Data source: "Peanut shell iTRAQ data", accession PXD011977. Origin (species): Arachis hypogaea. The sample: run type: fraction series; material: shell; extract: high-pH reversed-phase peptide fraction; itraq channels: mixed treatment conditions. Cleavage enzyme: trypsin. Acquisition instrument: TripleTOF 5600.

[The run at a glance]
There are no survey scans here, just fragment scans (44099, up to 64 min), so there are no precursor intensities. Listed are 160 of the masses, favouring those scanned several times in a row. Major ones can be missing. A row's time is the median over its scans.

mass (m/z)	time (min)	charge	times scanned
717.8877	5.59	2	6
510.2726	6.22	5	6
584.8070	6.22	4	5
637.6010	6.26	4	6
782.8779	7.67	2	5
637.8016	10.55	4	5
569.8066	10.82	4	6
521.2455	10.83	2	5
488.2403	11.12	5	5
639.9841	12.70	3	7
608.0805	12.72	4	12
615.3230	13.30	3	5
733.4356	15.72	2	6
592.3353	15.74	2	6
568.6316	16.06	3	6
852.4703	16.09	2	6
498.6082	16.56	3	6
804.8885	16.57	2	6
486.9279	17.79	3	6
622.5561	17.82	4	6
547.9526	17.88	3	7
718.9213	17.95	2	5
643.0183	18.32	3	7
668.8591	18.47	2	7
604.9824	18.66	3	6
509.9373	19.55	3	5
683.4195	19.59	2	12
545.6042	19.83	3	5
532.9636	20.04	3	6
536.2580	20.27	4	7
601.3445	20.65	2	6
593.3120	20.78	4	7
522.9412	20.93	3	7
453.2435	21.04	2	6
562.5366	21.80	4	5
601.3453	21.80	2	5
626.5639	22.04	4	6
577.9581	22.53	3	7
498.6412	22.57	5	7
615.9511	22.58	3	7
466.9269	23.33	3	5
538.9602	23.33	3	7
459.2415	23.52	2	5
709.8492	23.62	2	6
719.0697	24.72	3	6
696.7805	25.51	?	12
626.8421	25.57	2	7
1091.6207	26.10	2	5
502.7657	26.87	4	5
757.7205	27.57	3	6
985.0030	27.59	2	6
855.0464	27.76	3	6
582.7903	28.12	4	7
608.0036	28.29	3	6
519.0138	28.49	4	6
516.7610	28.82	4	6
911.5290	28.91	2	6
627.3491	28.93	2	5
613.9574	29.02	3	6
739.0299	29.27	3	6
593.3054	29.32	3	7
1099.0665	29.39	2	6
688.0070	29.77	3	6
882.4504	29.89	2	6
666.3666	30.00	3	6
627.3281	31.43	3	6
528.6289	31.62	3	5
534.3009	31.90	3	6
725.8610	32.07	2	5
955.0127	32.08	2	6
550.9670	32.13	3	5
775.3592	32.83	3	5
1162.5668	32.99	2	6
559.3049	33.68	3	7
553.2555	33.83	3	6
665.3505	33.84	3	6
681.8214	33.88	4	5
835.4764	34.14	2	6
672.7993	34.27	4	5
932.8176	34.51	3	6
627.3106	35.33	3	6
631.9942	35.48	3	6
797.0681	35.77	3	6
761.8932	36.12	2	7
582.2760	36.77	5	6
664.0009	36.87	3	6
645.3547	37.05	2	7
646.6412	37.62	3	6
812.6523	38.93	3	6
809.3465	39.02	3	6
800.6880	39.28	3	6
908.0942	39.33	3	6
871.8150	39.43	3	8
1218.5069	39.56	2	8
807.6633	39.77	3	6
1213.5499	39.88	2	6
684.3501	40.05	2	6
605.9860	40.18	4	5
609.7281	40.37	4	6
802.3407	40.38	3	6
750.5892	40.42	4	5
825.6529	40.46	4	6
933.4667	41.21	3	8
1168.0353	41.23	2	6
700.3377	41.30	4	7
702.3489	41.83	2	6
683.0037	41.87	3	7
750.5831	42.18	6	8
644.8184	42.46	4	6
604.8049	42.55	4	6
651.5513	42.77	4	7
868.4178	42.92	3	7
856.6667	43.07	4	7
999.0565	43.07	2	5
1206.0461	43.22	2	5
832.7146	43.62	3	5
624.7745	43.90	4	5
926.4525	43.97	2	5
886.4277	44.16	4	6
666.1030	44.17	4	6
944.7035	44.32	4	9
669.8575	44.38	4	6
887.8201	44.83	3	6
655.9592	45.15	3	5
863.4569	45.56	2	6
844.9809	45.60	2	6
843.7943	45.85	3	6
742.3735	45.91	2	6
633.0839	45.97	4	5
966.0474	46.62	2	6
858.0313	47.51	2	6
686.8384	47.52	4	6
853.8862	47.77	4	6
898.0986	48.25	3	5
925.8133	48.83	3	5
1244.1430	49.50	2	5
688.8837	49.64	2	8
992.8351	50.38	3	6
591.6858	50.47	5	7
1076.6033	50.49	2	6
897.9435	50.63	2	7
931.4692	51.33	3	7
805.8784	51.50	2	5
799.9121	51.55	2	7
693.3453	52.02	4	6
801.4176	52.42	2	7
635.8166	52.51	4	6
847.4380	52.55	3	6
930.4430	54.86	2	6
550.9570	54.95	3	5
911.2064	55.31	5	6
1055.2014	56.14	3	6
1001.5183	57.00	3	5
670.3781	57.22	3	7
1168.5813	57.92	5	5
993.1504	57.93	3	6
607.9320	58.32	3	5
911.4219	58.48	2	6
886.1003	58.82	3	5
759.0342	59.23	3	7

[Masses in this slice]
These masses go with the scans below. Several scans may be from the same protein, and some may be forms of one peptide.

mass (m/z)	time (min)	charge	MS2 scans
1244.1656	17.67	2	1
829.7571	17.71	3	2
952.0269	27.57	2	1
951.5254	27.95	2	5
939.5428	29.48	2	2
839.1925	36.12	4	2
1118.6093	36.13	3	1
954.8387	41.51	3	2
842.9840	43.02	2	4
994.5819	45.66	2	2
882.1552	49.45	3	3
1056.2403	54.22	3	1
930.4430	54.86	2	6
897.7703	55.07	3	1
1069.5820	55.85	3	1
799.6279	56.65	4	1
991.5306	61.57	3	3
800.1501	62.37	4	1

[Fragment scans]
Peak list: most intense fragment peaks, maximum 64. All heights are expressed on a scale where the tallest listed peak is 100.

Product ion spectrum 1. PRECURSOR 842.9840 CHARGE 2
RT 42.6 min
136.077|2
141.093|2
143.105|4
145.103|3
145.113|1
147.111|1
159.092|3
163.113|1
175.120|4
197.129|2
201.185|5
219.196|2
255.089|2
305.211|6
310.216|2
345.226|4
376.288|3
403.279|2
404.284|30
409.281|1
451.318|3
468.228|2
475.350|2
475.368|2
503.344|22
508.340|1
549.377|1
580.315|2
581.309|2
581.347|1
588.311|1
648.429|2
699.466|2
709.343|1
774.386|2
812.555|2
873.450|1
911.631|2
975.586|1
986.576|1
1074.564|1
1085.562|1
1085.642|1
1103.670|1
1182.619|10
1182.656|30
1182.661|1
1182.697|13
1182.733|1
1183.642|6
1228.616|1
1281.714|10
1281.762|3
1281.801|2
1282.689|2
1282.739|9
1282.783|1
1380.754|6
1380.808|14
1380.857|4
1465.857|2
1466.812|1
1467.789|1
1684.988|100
Possible peptides:
  (itraq8)-VVPVIVWNEGLR | very strong, 99%
Protein: N-acetyltransferase domain-containing protein (Ahy_A08g038253, A0A445BSY9)
Annotated peaks:
159.09 → W immonium
175.12 → y(1)
305.21 → cleaved tag
345.23 → y(3)
376.29 → a(1)
404.28 → b(1)
409.28 → VPVI internal
475.35 → a(2)
503.34 → b(2)
588.31 → y(5)
699.47 → b(4)
774.39 → y(6)
812.56 → b(5)
873.45 → y(7)
911.63 → b(6)
1182.66 → y(10)
1281.71 → y(11)
1380.81 → b(10)-NH3

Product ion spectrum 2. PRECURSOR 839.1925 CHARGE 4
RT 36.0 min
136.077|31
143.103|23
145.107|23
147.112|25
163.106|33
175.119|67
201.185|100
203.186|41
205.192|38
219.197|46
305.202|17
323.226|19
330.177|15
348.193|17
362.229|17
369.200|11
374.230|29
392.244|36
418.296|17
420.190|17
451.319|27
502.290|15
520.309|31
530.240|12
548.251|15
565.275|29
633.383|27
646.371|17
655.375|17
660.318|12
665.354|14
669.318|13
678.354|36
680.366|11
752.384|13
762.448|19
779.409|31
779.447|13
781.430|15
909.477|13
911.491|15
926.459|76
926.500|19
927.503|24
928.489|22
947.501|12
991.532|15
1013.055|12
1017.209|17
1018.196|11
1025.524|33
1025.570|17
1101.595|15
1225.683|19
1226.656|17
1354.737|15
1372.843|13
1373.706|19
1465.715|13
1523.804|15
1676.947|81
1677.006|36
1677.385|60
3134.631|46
Possible peptides:
  (itraq8)-SQLEK(itraq8)DEK(itraq8)EESLVFTLQFDR | very strong, 99%
Protein: Tyrosinase copper-binding domain-containing protein (Ahy_A03g010959, A0A445DP80)
Annotated peaks:
175.12 → y(1)
348.19 → VFT internal
392.24 → b(1)
420.19 → y(3)-NH3
502.29 → b(2)-H2O
520.31 → b(2)
548.25 → y(4)-NH3
565.28 → y(4)
633.38 → b(3)
646.37 → b(6)-H2O++
655.38 → b(6)++
678.35 → y(5)
779.41 → y(6)
926.46 → y(7)
1025.52 → y(8)
1465.72 → y(12)-H2O

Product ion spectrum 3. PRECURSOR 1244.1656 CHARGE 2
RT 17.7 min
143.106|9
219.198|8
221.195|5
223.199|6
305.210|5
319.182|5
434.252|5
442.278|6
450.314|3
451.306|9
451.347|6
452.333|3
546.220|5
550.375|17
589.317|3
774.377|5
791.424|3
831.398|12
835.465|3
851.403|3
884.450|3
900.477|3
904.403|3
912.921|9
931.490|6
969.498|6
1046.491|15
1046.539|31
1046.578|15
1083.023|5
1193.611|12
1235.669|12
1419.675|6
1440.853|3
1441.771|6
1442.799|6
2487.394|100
Possible peptides:
  (itraq8)-HFRGEDFPEQNYIVK(itraq8) | very strong, 99%
Protein: Formate dehydrogenase, mitochondrial (Ahy_A05g022553, A0A444Z225)
Annotated peaks:
305.21 → cleaved tag
442.28 → b(1)
550.38 → y(2)
774.38 → b(10)++
831.40 → b(11)++
904.40 → b(12)-NH3++
912.92 → b(12)++
931.49 → b(5)
1046.54 → b(6)
1193.61 → b(7)
1235.67 → prec-NH3++
1419.68 → b(9)
1441.77 → y(9)

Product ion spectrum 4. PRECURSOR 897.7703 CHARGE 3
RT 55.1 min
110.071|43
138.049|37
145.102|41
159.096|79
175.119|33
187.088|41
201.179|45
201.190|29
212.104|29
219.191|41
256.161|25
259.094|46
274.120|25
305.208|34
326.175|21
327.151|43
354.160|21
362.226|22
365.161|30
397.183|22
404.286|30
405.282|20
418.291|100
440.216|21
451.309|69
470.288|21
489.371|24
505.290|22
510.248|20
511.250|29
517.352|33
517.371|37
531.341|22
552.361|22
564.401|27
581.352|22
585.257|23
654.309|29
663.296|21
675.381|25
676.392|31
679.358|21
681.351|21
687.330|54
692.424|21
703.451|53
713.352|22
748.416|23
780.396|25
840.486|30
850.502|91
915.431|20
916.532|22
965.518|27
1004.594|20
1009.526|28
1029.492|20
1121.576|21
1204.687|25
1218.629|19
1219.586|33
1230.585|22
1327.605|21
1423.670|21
Possible peptides: not identified

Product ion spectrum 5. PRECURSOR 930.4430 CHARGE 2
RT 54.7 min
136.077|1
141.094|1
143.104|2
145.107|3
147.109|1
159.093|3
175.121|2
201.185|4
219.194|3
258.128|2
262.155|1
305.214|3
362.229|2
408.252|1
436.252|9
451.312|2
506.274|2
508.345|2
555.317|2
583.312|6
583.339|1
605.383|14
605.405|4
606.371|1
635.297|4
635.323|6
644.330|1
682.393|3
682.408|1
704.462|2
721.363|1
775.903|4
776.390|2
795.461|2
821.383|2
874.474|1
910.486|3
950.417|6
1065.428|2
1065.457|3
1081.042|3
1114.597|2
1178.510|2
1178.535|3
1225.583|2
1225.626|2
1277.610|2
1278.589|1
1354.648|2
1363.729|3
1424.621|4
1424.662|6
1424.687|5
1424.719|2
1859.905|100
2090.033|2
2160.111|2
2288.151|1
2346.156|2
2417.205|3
Possible peptides:
  (itraq8)-MFVLDEADEMLSR | very strong, 99%
Protein: RNA helicase (Ahy_A07g036260, A0A445CFQ1)
Annotated peaks:
175.12 → y(1)
262.16 → y(2)
305.21 → cleaved tag
408.25 → a(1)
436.25 → b(1)
506.27 → y(4)
555.32 → a(2)
583.31 → b(2)
635.32 → y(5)
682.39 → b(3)
795.46 → b(4)
821.38 → y(7)
910.49 → b(5)
950.42 → y(8)
1065.46 → y(9)
1178.54 → y(10)
1225.63 → b(8)
1277.61 → y(11)
1354.65 → b(9)
1424.66 → y(12)
Likely co-fragmented peptide: (itraq8)-GPLENLADHLADPVNNNAWAYATNFVPGK(itraq8)/4 at m/z 929.97, with y(4) 704.46, b(8) 1114.60, b(18) 2160.11, b(20) 2417.21

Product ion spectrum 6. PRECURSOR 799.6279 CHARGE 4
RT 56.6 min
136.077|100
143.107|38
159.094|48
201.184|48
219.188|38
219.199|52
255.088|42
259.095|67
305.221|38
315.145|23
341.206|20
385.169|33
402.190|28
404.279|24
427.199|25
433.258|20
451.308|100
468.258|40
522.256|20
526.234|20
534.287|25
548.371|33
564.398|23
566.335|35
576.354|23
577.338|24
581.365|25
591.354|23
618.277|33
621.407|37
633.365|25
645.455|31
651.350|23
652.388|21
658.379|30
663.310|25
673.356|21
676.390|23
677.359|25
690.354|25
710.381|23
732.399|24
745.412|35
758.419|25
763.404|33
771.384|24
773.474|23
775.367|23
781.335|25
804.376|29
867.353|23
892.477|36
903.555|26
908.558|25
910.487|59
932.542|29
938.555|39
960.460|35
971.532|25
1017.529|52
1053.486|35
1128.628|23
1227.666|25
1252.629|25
Possible peptides: no reliable match

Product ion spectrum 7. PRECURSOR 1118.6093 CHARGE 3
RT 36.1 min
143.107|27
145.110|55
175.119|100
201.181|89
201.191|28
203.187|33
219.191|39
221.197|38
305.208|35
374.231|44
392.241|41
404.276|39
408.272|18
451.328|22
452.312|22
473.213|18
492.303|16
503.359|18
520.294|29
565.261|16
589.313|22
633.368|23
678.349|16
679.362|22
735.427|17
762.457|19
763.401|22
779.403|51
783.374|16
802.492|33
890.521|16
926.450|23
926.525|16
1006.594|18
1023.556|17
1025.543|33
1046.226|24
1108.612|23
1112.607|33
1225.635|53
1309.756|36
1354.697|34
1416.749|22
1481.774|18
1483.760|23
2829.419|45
The same neutral mass as scan 2, at another charge and at about the same time. Shared peaks include that scan's b(1), y(1), y(5), y(6) and y(8).
Possible peptides:
  (itraq8)-SQLEK(itraq8)DEK(itraq8)EESLVFTLQFDR | very strong, 99%
Protein: Tyrosinase copper-binding domain-containing protein (Ahy_A03g010959, A0A445DP80)
Annotated peaks:
175.12 → y(1)
392.24 → b(1)
492.30 → a(2)
520.29 → b(2)
678.35 → y(5)
779.40 → y(6)
1025.54 → y(8)
1108.61 → b(11)++
1112.61 → prec-H2O+++
1225.64 → y(10)
1309.76 → b(6)
1354.70 → y(11)
1481.77 → y(19)++
1483.76 → y(12)

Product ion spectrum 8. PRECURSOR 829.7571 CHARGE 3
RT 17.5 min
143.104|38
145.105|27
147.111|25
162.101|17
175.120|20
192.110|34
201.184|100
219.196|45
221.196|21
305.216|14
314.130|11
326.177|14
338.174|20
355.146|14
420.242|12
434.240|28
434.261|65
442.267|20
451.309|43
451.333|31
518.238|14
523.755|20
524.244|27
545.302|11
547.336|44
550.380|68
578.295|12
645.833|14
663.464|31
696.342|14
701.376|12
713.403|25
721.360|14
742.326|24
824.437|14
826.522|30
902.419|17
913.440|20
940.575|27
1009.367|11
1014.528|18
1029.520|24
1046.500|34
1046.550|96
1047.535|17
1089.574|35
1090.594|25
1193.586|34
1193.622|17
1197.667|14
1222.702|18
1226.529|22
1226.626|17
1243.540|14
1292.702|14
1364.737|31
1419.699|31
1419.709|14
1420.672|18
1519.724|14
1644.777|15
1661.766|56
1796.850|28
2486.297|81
Same neutral mass as scan 3, in a different charge state and at about the same time. The peaks in common include that scan's b(1), b(6), b(7), b(9) and y(2).
Possible peptides:
  (itraq8)-HFRGEDFPEQNYIVK(itraq8) | very strong, 99%
Protein: Formate dehydrogenase, mitochondrial (Ahy_A05g022553, A0A444Z225)
Annotated peaks:
442.27 → b(1)
451.31 → y(1)
523.76 → b(6)++
550.38 → y(2)
645.83 → b(8)++
663.46 → y(3)
826.52 → y(4)
940.58 → y(5)
1014.53 → y(14)-H2O++
1029.52 → b(6)-NH3
1046.55 → b(6)
1193.59 → b(7)
1197.67 → y(7)
1419.70 → b(9)
1644.78 → b(11)-NH3
1661.77 → b(11)

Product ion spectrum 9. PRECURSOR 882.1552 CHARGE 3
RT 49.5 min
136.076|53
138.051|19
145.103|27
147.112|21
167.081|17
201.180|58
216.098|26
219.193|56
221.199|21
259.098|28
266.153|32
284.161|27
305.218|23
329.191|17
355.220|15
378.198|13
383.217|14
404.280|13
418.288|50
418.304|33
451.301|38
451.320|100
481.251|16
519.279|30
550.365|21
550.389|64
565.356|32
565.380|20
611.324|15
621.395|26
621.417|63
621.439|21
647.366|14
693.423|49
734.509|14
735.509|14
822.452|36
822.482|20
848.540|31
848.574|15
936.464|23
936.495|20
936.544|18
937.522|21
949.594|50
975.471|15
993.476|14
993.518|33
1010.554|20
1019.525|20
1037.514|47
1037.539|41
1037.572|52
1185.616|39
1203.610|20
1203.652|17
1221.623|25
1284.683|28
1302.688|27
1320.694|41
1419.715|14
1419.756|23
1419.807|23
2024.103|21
Possible peptides:
  (itraq8)-LFQENTPSVVYITNLAVK(itraq8) | very strong, 99%
Protein: PDZ domain-containing protein (Ahy_A05g022569, A0A445D108)
Annotated peaks:
136.08 → Y immonium
216.10 → NT internal
378.20 → YIT internal
418.30 → b(1)
451.32 → y(1)
550.39 → y(2)
565.36 → b(2)
621.42 → y(3)
693.42 → b(3)
734.51 → y(4)
822.45 → b(4)
848.54 → y(5)
936.50 → b(5)
949.59 → y(6)
1019.53 → b(6)-H2O
1037.57 → b(6)
1203.65 → b(8)-H2O
1221.62 → b(8)
1302.69 → b(9)-H2O
1320.69 → b(9)
1419.76 → b(10)
2024.10 → b(15)

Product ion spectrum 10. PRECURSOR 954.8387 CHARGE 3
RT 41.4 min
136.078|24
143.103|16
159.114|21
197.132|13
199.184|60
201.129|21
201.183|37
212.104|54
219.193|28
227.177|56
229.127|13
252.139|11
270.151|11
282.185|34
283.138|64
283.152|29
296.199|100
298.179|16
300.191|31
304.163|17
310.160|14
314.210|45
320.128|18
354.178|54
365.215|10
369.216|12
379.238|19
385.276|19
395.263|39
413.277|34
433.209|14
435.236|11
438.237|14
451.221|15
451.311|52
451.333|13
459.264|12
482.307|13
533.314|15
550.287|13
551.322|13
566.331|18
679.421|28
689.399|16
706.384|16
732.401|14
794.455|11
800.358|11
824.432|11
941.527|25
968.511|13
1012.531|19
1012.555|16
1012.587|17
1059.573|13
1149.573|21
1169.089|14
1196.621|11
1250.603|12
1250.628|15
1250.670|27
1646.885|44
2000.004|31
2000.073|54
Possible peptides:
  ILSVISSYPNAAPVTVTHAFDLDK(itraq8) | very strong, 99%
Protein: Legume lectin domain-containing protein (Ahy_A07g036504, A0A445CGB9)
Annotated peaks:
136.08 → Y immonium
199.18 → a(2)
212.10 → PN internal
227.18 → b(2)
283.14 → PNA internal
296.20 → b(3)-H2O
300.19 → LSV internal
314.21 → b(3)
354.18 → PNAA internal
395.26 → b(4)-H2O
413.28 → b(4)
451.22 → ISSY internal
451.31 → y(1)
679.42 → y(3)
794.46 → y(4)
941.53 → y(5)
1012.56 → y(6)
1169.09 → y(19)++
1250.67 → y(8)
1646.89 → y(12)
2000.07 → y(16)

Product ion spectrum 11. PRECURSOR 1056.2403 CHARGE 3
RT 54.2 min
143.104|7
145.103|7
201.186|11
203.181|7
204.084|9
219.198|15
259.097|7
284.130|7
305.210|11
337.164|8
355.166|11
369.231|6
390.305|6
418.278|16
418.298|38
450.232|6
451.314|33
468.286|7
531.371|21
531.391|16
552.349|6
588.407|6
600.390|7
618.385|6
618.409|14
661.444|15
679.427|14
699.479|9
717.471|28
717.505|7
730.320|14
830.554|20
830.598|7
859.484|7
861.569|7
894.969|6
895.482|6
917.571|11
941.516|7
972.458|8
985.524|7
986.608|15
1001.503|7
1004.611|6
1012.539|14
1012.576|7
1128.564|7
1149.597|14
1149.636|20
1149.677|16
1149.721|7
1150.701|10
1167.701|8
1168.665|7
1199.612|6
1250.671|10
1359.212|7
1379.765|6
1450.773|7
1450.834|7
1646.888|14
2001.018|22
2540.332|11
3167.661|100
Relative to scan 10, the neutral mass is about 304.20 Da heavier. The peaks in common include that scan's y(1), y(3), y(5), y(6), y(8) and y(12). Moved by the same mass: scan 10's b(2) to 531.37, b(3) to 618.41, b(4) to 717.47.
Possible peptides:
  (itraq8)-ILSVISSYPNAAPVTVTHAFDLDK(itraq8) | very strong, 99%
Protein: Legume lectin domain-containing protein (Ahy_A07g036504, A0A445CGB9)
Annotated peaks:
305.21 → cleaved tag
390.31 → a(1)
418.30 → b(1)
451.31 → y(1)
531.37 → b(2)
600.39 → b(3)-H2O
618.41 → b(3)
679.43 → y(3)
699.48 → b(4)-H2O
717.47 → b(4)
830.55 → b(5)
859.48 → y(13)++
941.52 → y(5)
986.61 → b(7)-H2O
1004.61 → b(7)
1012.58 → y(6)
1149.64 → y(7)
1149.68 → b(8)-H2O
1167.70 → b(8)
1250.67 → y(8)
1450.77 → y(10)
1646.89 → y(12)

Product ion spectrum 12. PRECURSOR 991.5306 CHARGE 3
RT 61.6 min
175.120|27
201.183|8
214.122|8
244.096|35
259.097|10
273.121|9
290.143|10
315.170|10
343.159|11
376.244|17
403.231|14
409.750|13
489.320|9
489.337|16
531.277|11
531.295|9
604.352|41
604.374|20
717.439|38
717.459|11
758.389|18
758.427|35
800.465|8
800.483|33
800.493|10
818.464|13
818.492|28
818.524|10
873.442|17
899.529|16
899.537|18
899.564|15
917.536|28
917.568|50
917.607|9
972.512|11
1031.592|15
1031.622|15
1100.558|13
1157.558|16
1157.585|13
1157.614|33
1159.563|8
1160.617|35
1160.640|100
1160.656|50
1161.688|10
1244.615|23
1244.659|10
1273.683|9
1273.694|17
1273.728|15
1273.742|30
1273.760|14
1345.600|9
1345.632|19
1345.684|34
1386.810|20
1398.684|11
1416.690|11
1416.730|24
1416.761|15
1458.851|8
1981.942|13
Possible peptides:
  (itraq8)-AIDITVNELLAVATSGQVDQVQLDR | very strong, 99%
Protein: Complex III subunit II (Ahy_A03g014535, A0A445DY18)
Annotated peaks:
175.12 → y(1)
273.12 → y(2)-NH3
290.14 → y(2)
343.16 → VNE internal
376.24 → b(1)
403.23 → y(3)
489.34 → b(2)
531.30 → y(4)
604.35 → b(3)
717.44 → b(4)
758.39 → y(14)++
758.43 → y(6)
800.48 → b(5)-H2O
818.49 → b(5)
873.44 → y(7)
899.56 → b(6)-H2O
917.57 → b(6)
972.51 → y(8)
1031.59 → b(7)
1100.56 → y(9)
1157.59 → y(10)
1160.64 → b(8)
1244.62 → y(11)
1273.73 → b(9)
1345.68 → y(12)
1386.81 → b(10)
1398.68 → y(13)-H2O
1416.69 → y(13)

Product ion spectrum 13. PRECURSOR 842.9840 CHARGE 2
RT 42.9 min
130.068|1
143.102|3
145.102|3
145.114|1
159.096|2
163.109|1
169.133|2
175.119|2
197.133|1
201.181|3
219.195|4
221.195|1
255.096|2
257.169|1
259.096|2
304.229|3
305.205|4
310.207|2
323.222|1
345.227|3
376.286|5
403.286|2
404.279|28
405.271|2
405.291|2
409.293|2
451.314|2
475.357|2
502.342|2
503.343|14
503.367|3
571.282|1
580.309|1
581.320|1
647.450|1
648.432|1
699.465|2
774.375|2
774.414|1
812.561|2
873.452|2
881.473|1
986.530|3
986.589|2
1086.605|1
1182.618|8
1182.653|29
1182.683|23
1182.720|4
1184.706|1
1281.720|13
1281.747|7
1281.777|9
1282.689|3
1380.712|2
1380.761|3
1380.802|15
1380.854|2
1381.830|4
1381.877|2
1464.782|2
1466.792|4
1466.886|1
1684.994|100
Same precursor as scan 1 and at about the same time. Recurring here: that scan's b(4), b(5), y(1), y(3), y(6), y(7), y(10) and y(11).
Possible peptides:
  (itraq8)-VVPVIVWNEGLR | very strong, 99%
Protein: N-acetyltransferase domain-containing protein (Ahy_A08g038253, A0A445BSY9)
Annotated peaks:
175.12 → y(1)
310.21 → PVI internal
345.23 → y(3)
376.29 → a(1)
404.28 → b(1)
475.36 → a(2)
503.34 → b(2)
571.28 → y(5)-NH3
699.47 → b(4)
774.38 → y(6)
812.56 → b(5)
873.45 → y(7)
986.53 → y(8)
1182.65 → y(10)
1281.72 → y(11)
1380.80 → b(10)-NH3
1684.99 → prec

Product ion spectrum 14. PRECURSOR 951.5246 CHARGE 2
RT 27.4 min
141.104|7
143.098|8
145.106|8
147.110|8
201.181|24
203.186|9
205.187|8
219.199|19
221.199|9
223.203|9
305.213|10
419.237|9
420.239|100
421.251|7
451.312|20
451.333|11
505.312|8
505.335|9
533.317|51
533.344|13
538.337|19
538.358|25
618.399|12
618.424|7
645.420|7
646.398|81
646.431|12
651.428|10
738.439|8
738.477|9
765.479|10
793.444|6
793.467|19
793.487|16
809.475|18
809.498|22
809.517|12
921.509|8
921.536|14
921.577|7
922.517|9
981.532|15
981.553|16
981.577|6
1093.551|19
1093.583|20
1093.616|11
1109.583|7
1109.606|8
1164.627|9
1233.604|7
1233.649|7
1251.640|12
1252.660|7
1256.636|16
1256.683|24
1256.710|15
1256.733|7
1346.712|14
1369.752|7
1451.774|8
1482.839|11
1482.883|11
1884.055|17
Possible peptides:
  (itraq8)-DLIFQGDASISK(itraq8) | very strong, 99%
Protein: Legume lectin domain-containing protein (Ahy_A07g036504, A0A445CGB9)
Annotated peaks:
305.21 → cleaved tag
420.24 → b(1)
451.31 → y(1)
505.34 → a(2)
533.32 → b(2)
538.36 → y(2)
618.42 → a(3)
646.40 → b(3)
651.43 → y(3)
738.48 → y(4)
765.48 → a(4)
793.47 → b(4)
809.50 → y(5)
921.54 → b(5)
981.55 → y(7)
1093.58 → b(7)
1109.61 → y(8)
1164.63 → b(8)
1233.65 → b(9)-H2O
1251.64 → b(9)
1256.68 → y(9)
1346.71 → b(10)-H2O
1369.75 → y(10)
1451.77 → b(11)
1482.84 → y(11)

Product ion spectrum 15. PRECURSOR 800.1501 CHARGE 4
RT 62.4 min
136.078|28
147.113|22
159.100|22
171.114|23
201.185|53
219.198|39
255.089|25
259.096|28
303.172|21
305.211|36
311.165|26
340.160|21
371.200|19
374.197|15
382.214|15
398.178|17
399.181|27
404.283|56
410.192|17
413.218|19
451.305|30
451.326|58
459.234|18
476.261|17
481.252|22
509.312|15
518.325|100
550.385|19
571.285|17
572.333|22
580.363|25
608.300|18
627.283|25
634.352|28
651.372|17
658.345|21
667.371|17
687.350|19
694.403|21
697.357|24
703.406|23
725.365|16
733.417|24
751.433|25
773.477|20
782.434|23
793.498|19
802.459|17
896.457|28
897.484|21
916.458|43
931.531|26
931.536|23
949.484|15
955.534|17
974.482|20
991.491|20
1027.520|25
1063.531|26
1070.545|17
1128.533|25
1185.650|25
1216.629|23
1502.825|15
Possible peptides:
  (itraq8)-VNPWDIDAVADALNSALTMNDSEK(itraq8) | strong, 90%
Protein: alpha,alpha-trehalose-phosphate synthase (UDP-forming) (Ahy_A05g025334, A0A445D852)
Annotated peaks:
404.28 → b(1)
451.33 → y(1)
518.33 → b(2)
580.36 → y(2)
627.28 → PWDID internal
782.43 → y(4)
896.46 → y(5)
1027.52 → y(6)
1128.53 → y(7)

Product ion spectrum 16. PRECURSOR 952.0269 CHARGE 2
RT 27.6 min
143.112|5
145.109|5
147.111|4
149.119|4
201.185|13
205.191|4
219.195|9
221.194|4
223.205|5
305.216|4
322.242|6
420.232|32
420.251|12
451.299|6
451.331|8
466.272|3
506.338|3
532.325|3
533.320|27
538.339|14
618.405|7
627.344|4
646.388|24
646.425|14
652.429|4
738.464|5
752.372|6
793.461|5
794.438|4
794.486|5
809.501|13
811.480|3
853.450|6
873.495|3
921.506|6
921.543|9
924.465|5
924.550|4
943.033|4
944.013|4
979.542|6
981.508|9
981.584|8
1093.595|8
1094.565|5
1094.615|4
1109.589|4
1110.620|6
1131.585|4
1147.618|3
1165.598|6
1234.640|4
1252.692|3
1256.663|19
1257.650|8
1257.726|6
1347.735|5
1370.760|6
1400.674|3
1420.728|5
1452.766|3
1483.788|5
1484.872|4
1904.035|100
Against scan 14, this peptide measures about 1.00 Da heavier. Shared peaks include that scan's b(1), b(2), b(4), y(4) and y(5). Shifted by that mass: that scan's b(7) to 1094.57, b(11) to 1452.77, y(10) to 1370.76.
Possible peptides:
  (itraq8)-DLIFQ(deam)GDASISK(itraq8) | moderate, 75%
  (itraq8)-DLIFQGDASISK(itraq8) at M+1 | very weak, 5%
  anything else | very weak, 20%
Protein: Legume lectin domain-containing protein (Ahy_A07g036504, A0A445CGB9)
Annotated peaks for the first candidate:
420.23 → b(1)
533.32 → b(2)
618.41 → a(3)
738.46 → y(4)
793.46 → b(4)
809.50 → y(5)
943.03 → prec-H2O++
979.54 → b(6)
1094.57 → b(7)
1165.60 → b(8)
1234.64 → b(9)-H2O
1257.65 → y(9)
1347.74 → b(10)-H2O
1370.76 → y(10)
1452.77 → b(11)

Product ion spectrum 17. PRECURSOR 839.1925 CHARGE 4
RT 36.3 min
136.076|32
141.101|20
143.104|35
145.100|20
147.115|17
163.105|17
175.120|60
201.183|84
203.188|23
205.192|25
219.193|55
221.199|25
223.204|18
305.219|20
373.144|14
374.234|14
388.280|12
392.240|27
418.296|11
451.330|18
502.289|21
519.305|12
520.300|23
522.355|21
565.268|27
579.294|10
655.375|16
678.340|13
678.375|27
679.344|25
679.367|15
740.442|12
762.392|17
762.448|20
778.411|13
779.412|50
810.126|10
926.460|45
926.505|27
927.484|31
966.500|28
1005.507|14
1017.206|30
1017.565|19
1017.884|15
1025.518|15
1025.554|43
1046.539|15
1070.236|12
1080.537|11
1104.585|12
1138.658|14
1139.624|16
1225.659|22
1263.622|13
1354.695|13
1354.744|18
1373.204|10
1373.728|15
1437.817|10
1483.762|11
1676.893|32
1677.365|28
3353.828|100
Same precursor as scan 2 and at about the same time. The peaks in common include that scan's b(1), b(2), b(6)++, y(1), y(4), y(6) and y(7).
Possible peptides:
  (itraq8)-SQLEK(itraq8)DEK(itraq8)EESLVFTLQFDR | very strong, 99%
Protein: Tyrosinase copper-binding domain-containing protein (Ahy_A03g010959, A0A445DP80)
Annotated peaks:
175.12 → y(1)
392.24 → b(1)
502.29 → b(2)-H2O
520.30 → b(2)
565.27 → y(4)
655.38 → b(6)++
762.39 → y(6)-NH3
779.41 → y(6)
810.13 → b(13)+++
926.46 → y(7)
1025.55 → y(8)
1225.66 → y(10)
1354.70 → y(11)
1483.76 → y(12)
3353.83 → prec

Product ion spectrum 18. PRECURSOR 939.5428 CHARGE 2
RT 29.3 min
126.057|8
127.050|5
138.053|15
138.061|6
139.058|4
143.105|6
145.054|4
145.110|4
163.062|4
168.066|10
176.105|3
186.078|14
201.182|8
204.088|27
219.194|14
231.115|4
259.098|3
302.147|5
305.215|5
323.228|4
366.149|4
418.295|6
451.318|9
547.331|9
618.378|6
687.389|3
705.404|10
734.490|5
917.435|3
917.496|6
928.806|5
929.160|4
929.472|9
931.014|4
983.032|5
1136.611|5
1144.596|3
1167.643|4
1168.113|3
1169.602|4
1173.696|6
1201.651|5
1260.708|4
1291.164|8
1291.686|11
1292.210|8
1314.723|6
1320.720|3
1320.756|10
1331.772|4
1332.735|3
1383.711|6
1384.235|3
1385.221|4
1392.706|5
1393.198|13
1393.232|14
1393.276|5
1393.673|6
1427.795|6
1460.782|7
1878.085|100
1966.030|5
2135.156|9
Possible peptides:
  (itraq8)-LEASPDNIGILK(itraq8) | very strong, 99%
Protein: Thioredoxin-like protein Clot (Ahy_A07g036163, A0A444Y1T0)
Annotated peaks:
418.30 → b(1)
451.32 → y(1)
547.33 → b(2)
618.38 → b(3)
687.39 → b(4)-H2O
705.40 → b(4)
734.49 → y(4)
917.50 → b(6)
1144.60 → b(8)
1173.70 → y(8)
1201.65 → b(9)
1314.72 → b(10)
1331.77 → y(10)
1427.80 → b(11)

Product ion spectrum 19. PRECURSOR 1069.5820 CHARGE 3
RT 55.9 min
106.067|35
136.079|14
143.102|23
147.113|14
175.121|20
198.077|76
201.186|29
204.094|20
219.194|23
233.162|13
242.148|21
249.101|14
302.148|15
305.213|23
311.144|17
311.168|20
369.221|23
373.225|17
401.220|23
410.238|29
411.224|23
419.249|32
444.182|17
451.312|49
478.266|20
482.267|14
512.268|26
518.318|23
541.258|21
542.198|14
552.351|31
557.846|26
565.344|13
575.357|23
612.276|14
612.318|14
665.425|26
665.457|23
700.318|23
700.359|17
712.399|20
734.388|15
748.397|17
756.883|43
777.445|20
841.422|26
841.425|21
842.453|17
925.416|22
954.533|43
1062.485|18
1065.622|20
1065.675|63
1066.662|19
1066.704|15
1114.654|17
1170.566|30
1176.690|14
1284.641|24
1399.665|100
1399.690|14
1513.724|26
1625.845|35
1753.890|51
Possible peptides:
  (itraq8)-NVGHEISENDLLQLFQPFGVITK(itraq8) | very strong, 99%
Protein: RRM domain-containing protein (Ahy_B09g099331, A0A444XTG5)
Annotated peaks:
302.15 → PFG internal
305.21 → cleaved tag
419.25 → b(1)
451.31 → y(1)
512.27 → b(7)-H2O++
518.32 → b(2)
575.36 → b(3)
665.46 → y(3)
712.40 → b(4)
756.88 → b(11)++
841.43 → b(5)
954.53 → b(6)
1065.68 → y(7)
1176.69 → y(8)-NH3
1284.64 → b(9)
1399.67 → b(10)
1625.85 → b(12)
1753.89 → b(13)

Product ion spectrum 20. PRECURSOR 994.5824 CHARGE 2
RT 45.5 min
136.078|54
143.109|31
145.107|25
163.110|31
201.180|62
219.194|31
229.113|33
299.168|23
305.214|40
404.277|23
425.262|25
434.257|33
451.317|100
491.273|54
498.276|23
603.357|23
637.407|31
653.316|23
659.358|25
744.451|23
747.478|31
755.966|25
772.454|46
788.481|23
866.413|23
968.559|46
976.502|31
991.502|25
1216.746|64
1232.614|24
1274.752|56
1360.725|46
Possible peptides:
  (itraq8)-EGPALPVLDELVK(itraq8) | very strong, 99%
Protein: caffeoyl-CoA O-methyltransferase (Ahy_A10g049222, A0A445B6V5)
Annotated peaks:
305.21 → cleaved tag
434.26 → b(1)
451.32 → y(1)
491.27 → b(2)
659.36 → b(4)
744.45 → a(5)
772.45 → b(5)
968.56 → b(7)
1216.75 → y(8)

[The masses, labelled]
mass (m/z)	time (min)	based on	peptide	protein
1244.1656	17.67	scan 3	(itraq8)-HFRGEDFPEQNYIVK(itraq8)	Formate dehydrogenase, mitochondrial (A0A444Z225)
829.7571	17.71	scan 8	(itraq8)-HFRGEDFPEQNYIVK(itraq8)	Formate dehydrogenase, mitochondrial (A0A444Z225)
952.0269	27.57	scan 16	(itraq8)-DLIFQ(deam)GDASISK(itraq8) (uncertain)	Legume lectin domain-containing protein (A0A445CGB9)
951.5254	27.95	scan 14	(itraq8)-DLIFQGDASISK(itraq8)	Legume lectin domain-containing protein (A0A445CGB9)
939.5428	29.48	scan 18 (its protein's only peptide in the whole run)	(itraq8)-LEASPDNIGILK(itraq8)	Thioredoxin-like protein Clot (A0A444Y1T0) (rests on one peptide)
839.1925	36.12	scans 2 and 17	(itraq8)-SQLEK(itraq8)DEK(itraq8)EESLVFTLQFDR	Tyrosinase copper-binding domain-containing protein (A0A445DP80)
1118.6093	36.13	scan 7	(itraq8)-SQLEK(itraq8)DEK(itraq8)EESLVFTLQFDR	Tyrosinase copper-binding domain-containing protein (A0A445DP80)
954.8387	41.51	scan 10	ILSVISSYPNAAPVTVTHAFDLDK(itraq8)	Legume lectin domain-containing protein (A0A445CGB9)
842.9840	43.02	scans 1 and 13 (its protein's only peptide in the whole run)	(itraq8)-VVPVIVWNEGLR	N-acetyltransferase domain-containing protein (A0A445BSY9) (rests on one peptide)
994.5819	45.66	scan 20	(itraq8)-EGPALPVLDELVK(itraq8)	caffeoyl-CoA O-methyltransferase (A0A445B6V5)
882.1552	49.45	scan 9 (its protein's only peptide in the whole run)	(itraq8)-LFQENTPSVVYITNLAVK(itraq8)	PDZ domain-containing protein (A0A445D108) (rests on one peptide)
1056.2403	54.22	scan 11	(itraq8)-ILSVISSYPNAAPVTVTHAFDLDK(itraq8)	Legume lectin domain-containing protein (A0A445CGB9)
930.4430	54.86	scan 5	(itraq8)-MFVLDEADEMLSR	RNA helicase (A0A445CFQ1)
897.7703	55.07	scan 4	not assigned	-
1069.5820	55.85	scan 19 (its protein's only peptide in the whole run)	(itraq8)-NVGHEISENDLLQLFQPFGVITK(itraq8)	RRM domain-containing protein (A0A444XTG5) (rests on one peptide)
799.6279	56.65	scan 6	not assigned	-
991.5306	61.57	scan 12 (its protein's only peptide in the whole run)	(itraq8)-AIDITVNELLAVATSGQVDQVQLDR	Complex III subunit II (A0A445DY18) (rests on one peptide)
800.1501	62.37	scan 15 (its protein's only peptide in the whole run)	(itraq8)-VNPWDIDAVADALNSALTMNDSEK(itraq8)	alpha,alpha-trehalose-phosphate synthase (UDP-forming) (A0A445D852) (rests on one peptide)

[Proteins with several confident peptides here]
- Scans 10, 11, 14 and 16: 2 peptides of Legume lectin domain-containing protein (Ahy_A07g036504, A0A445CGB9). These scans cover residues 18-29 and 178-201 of its 239 residues.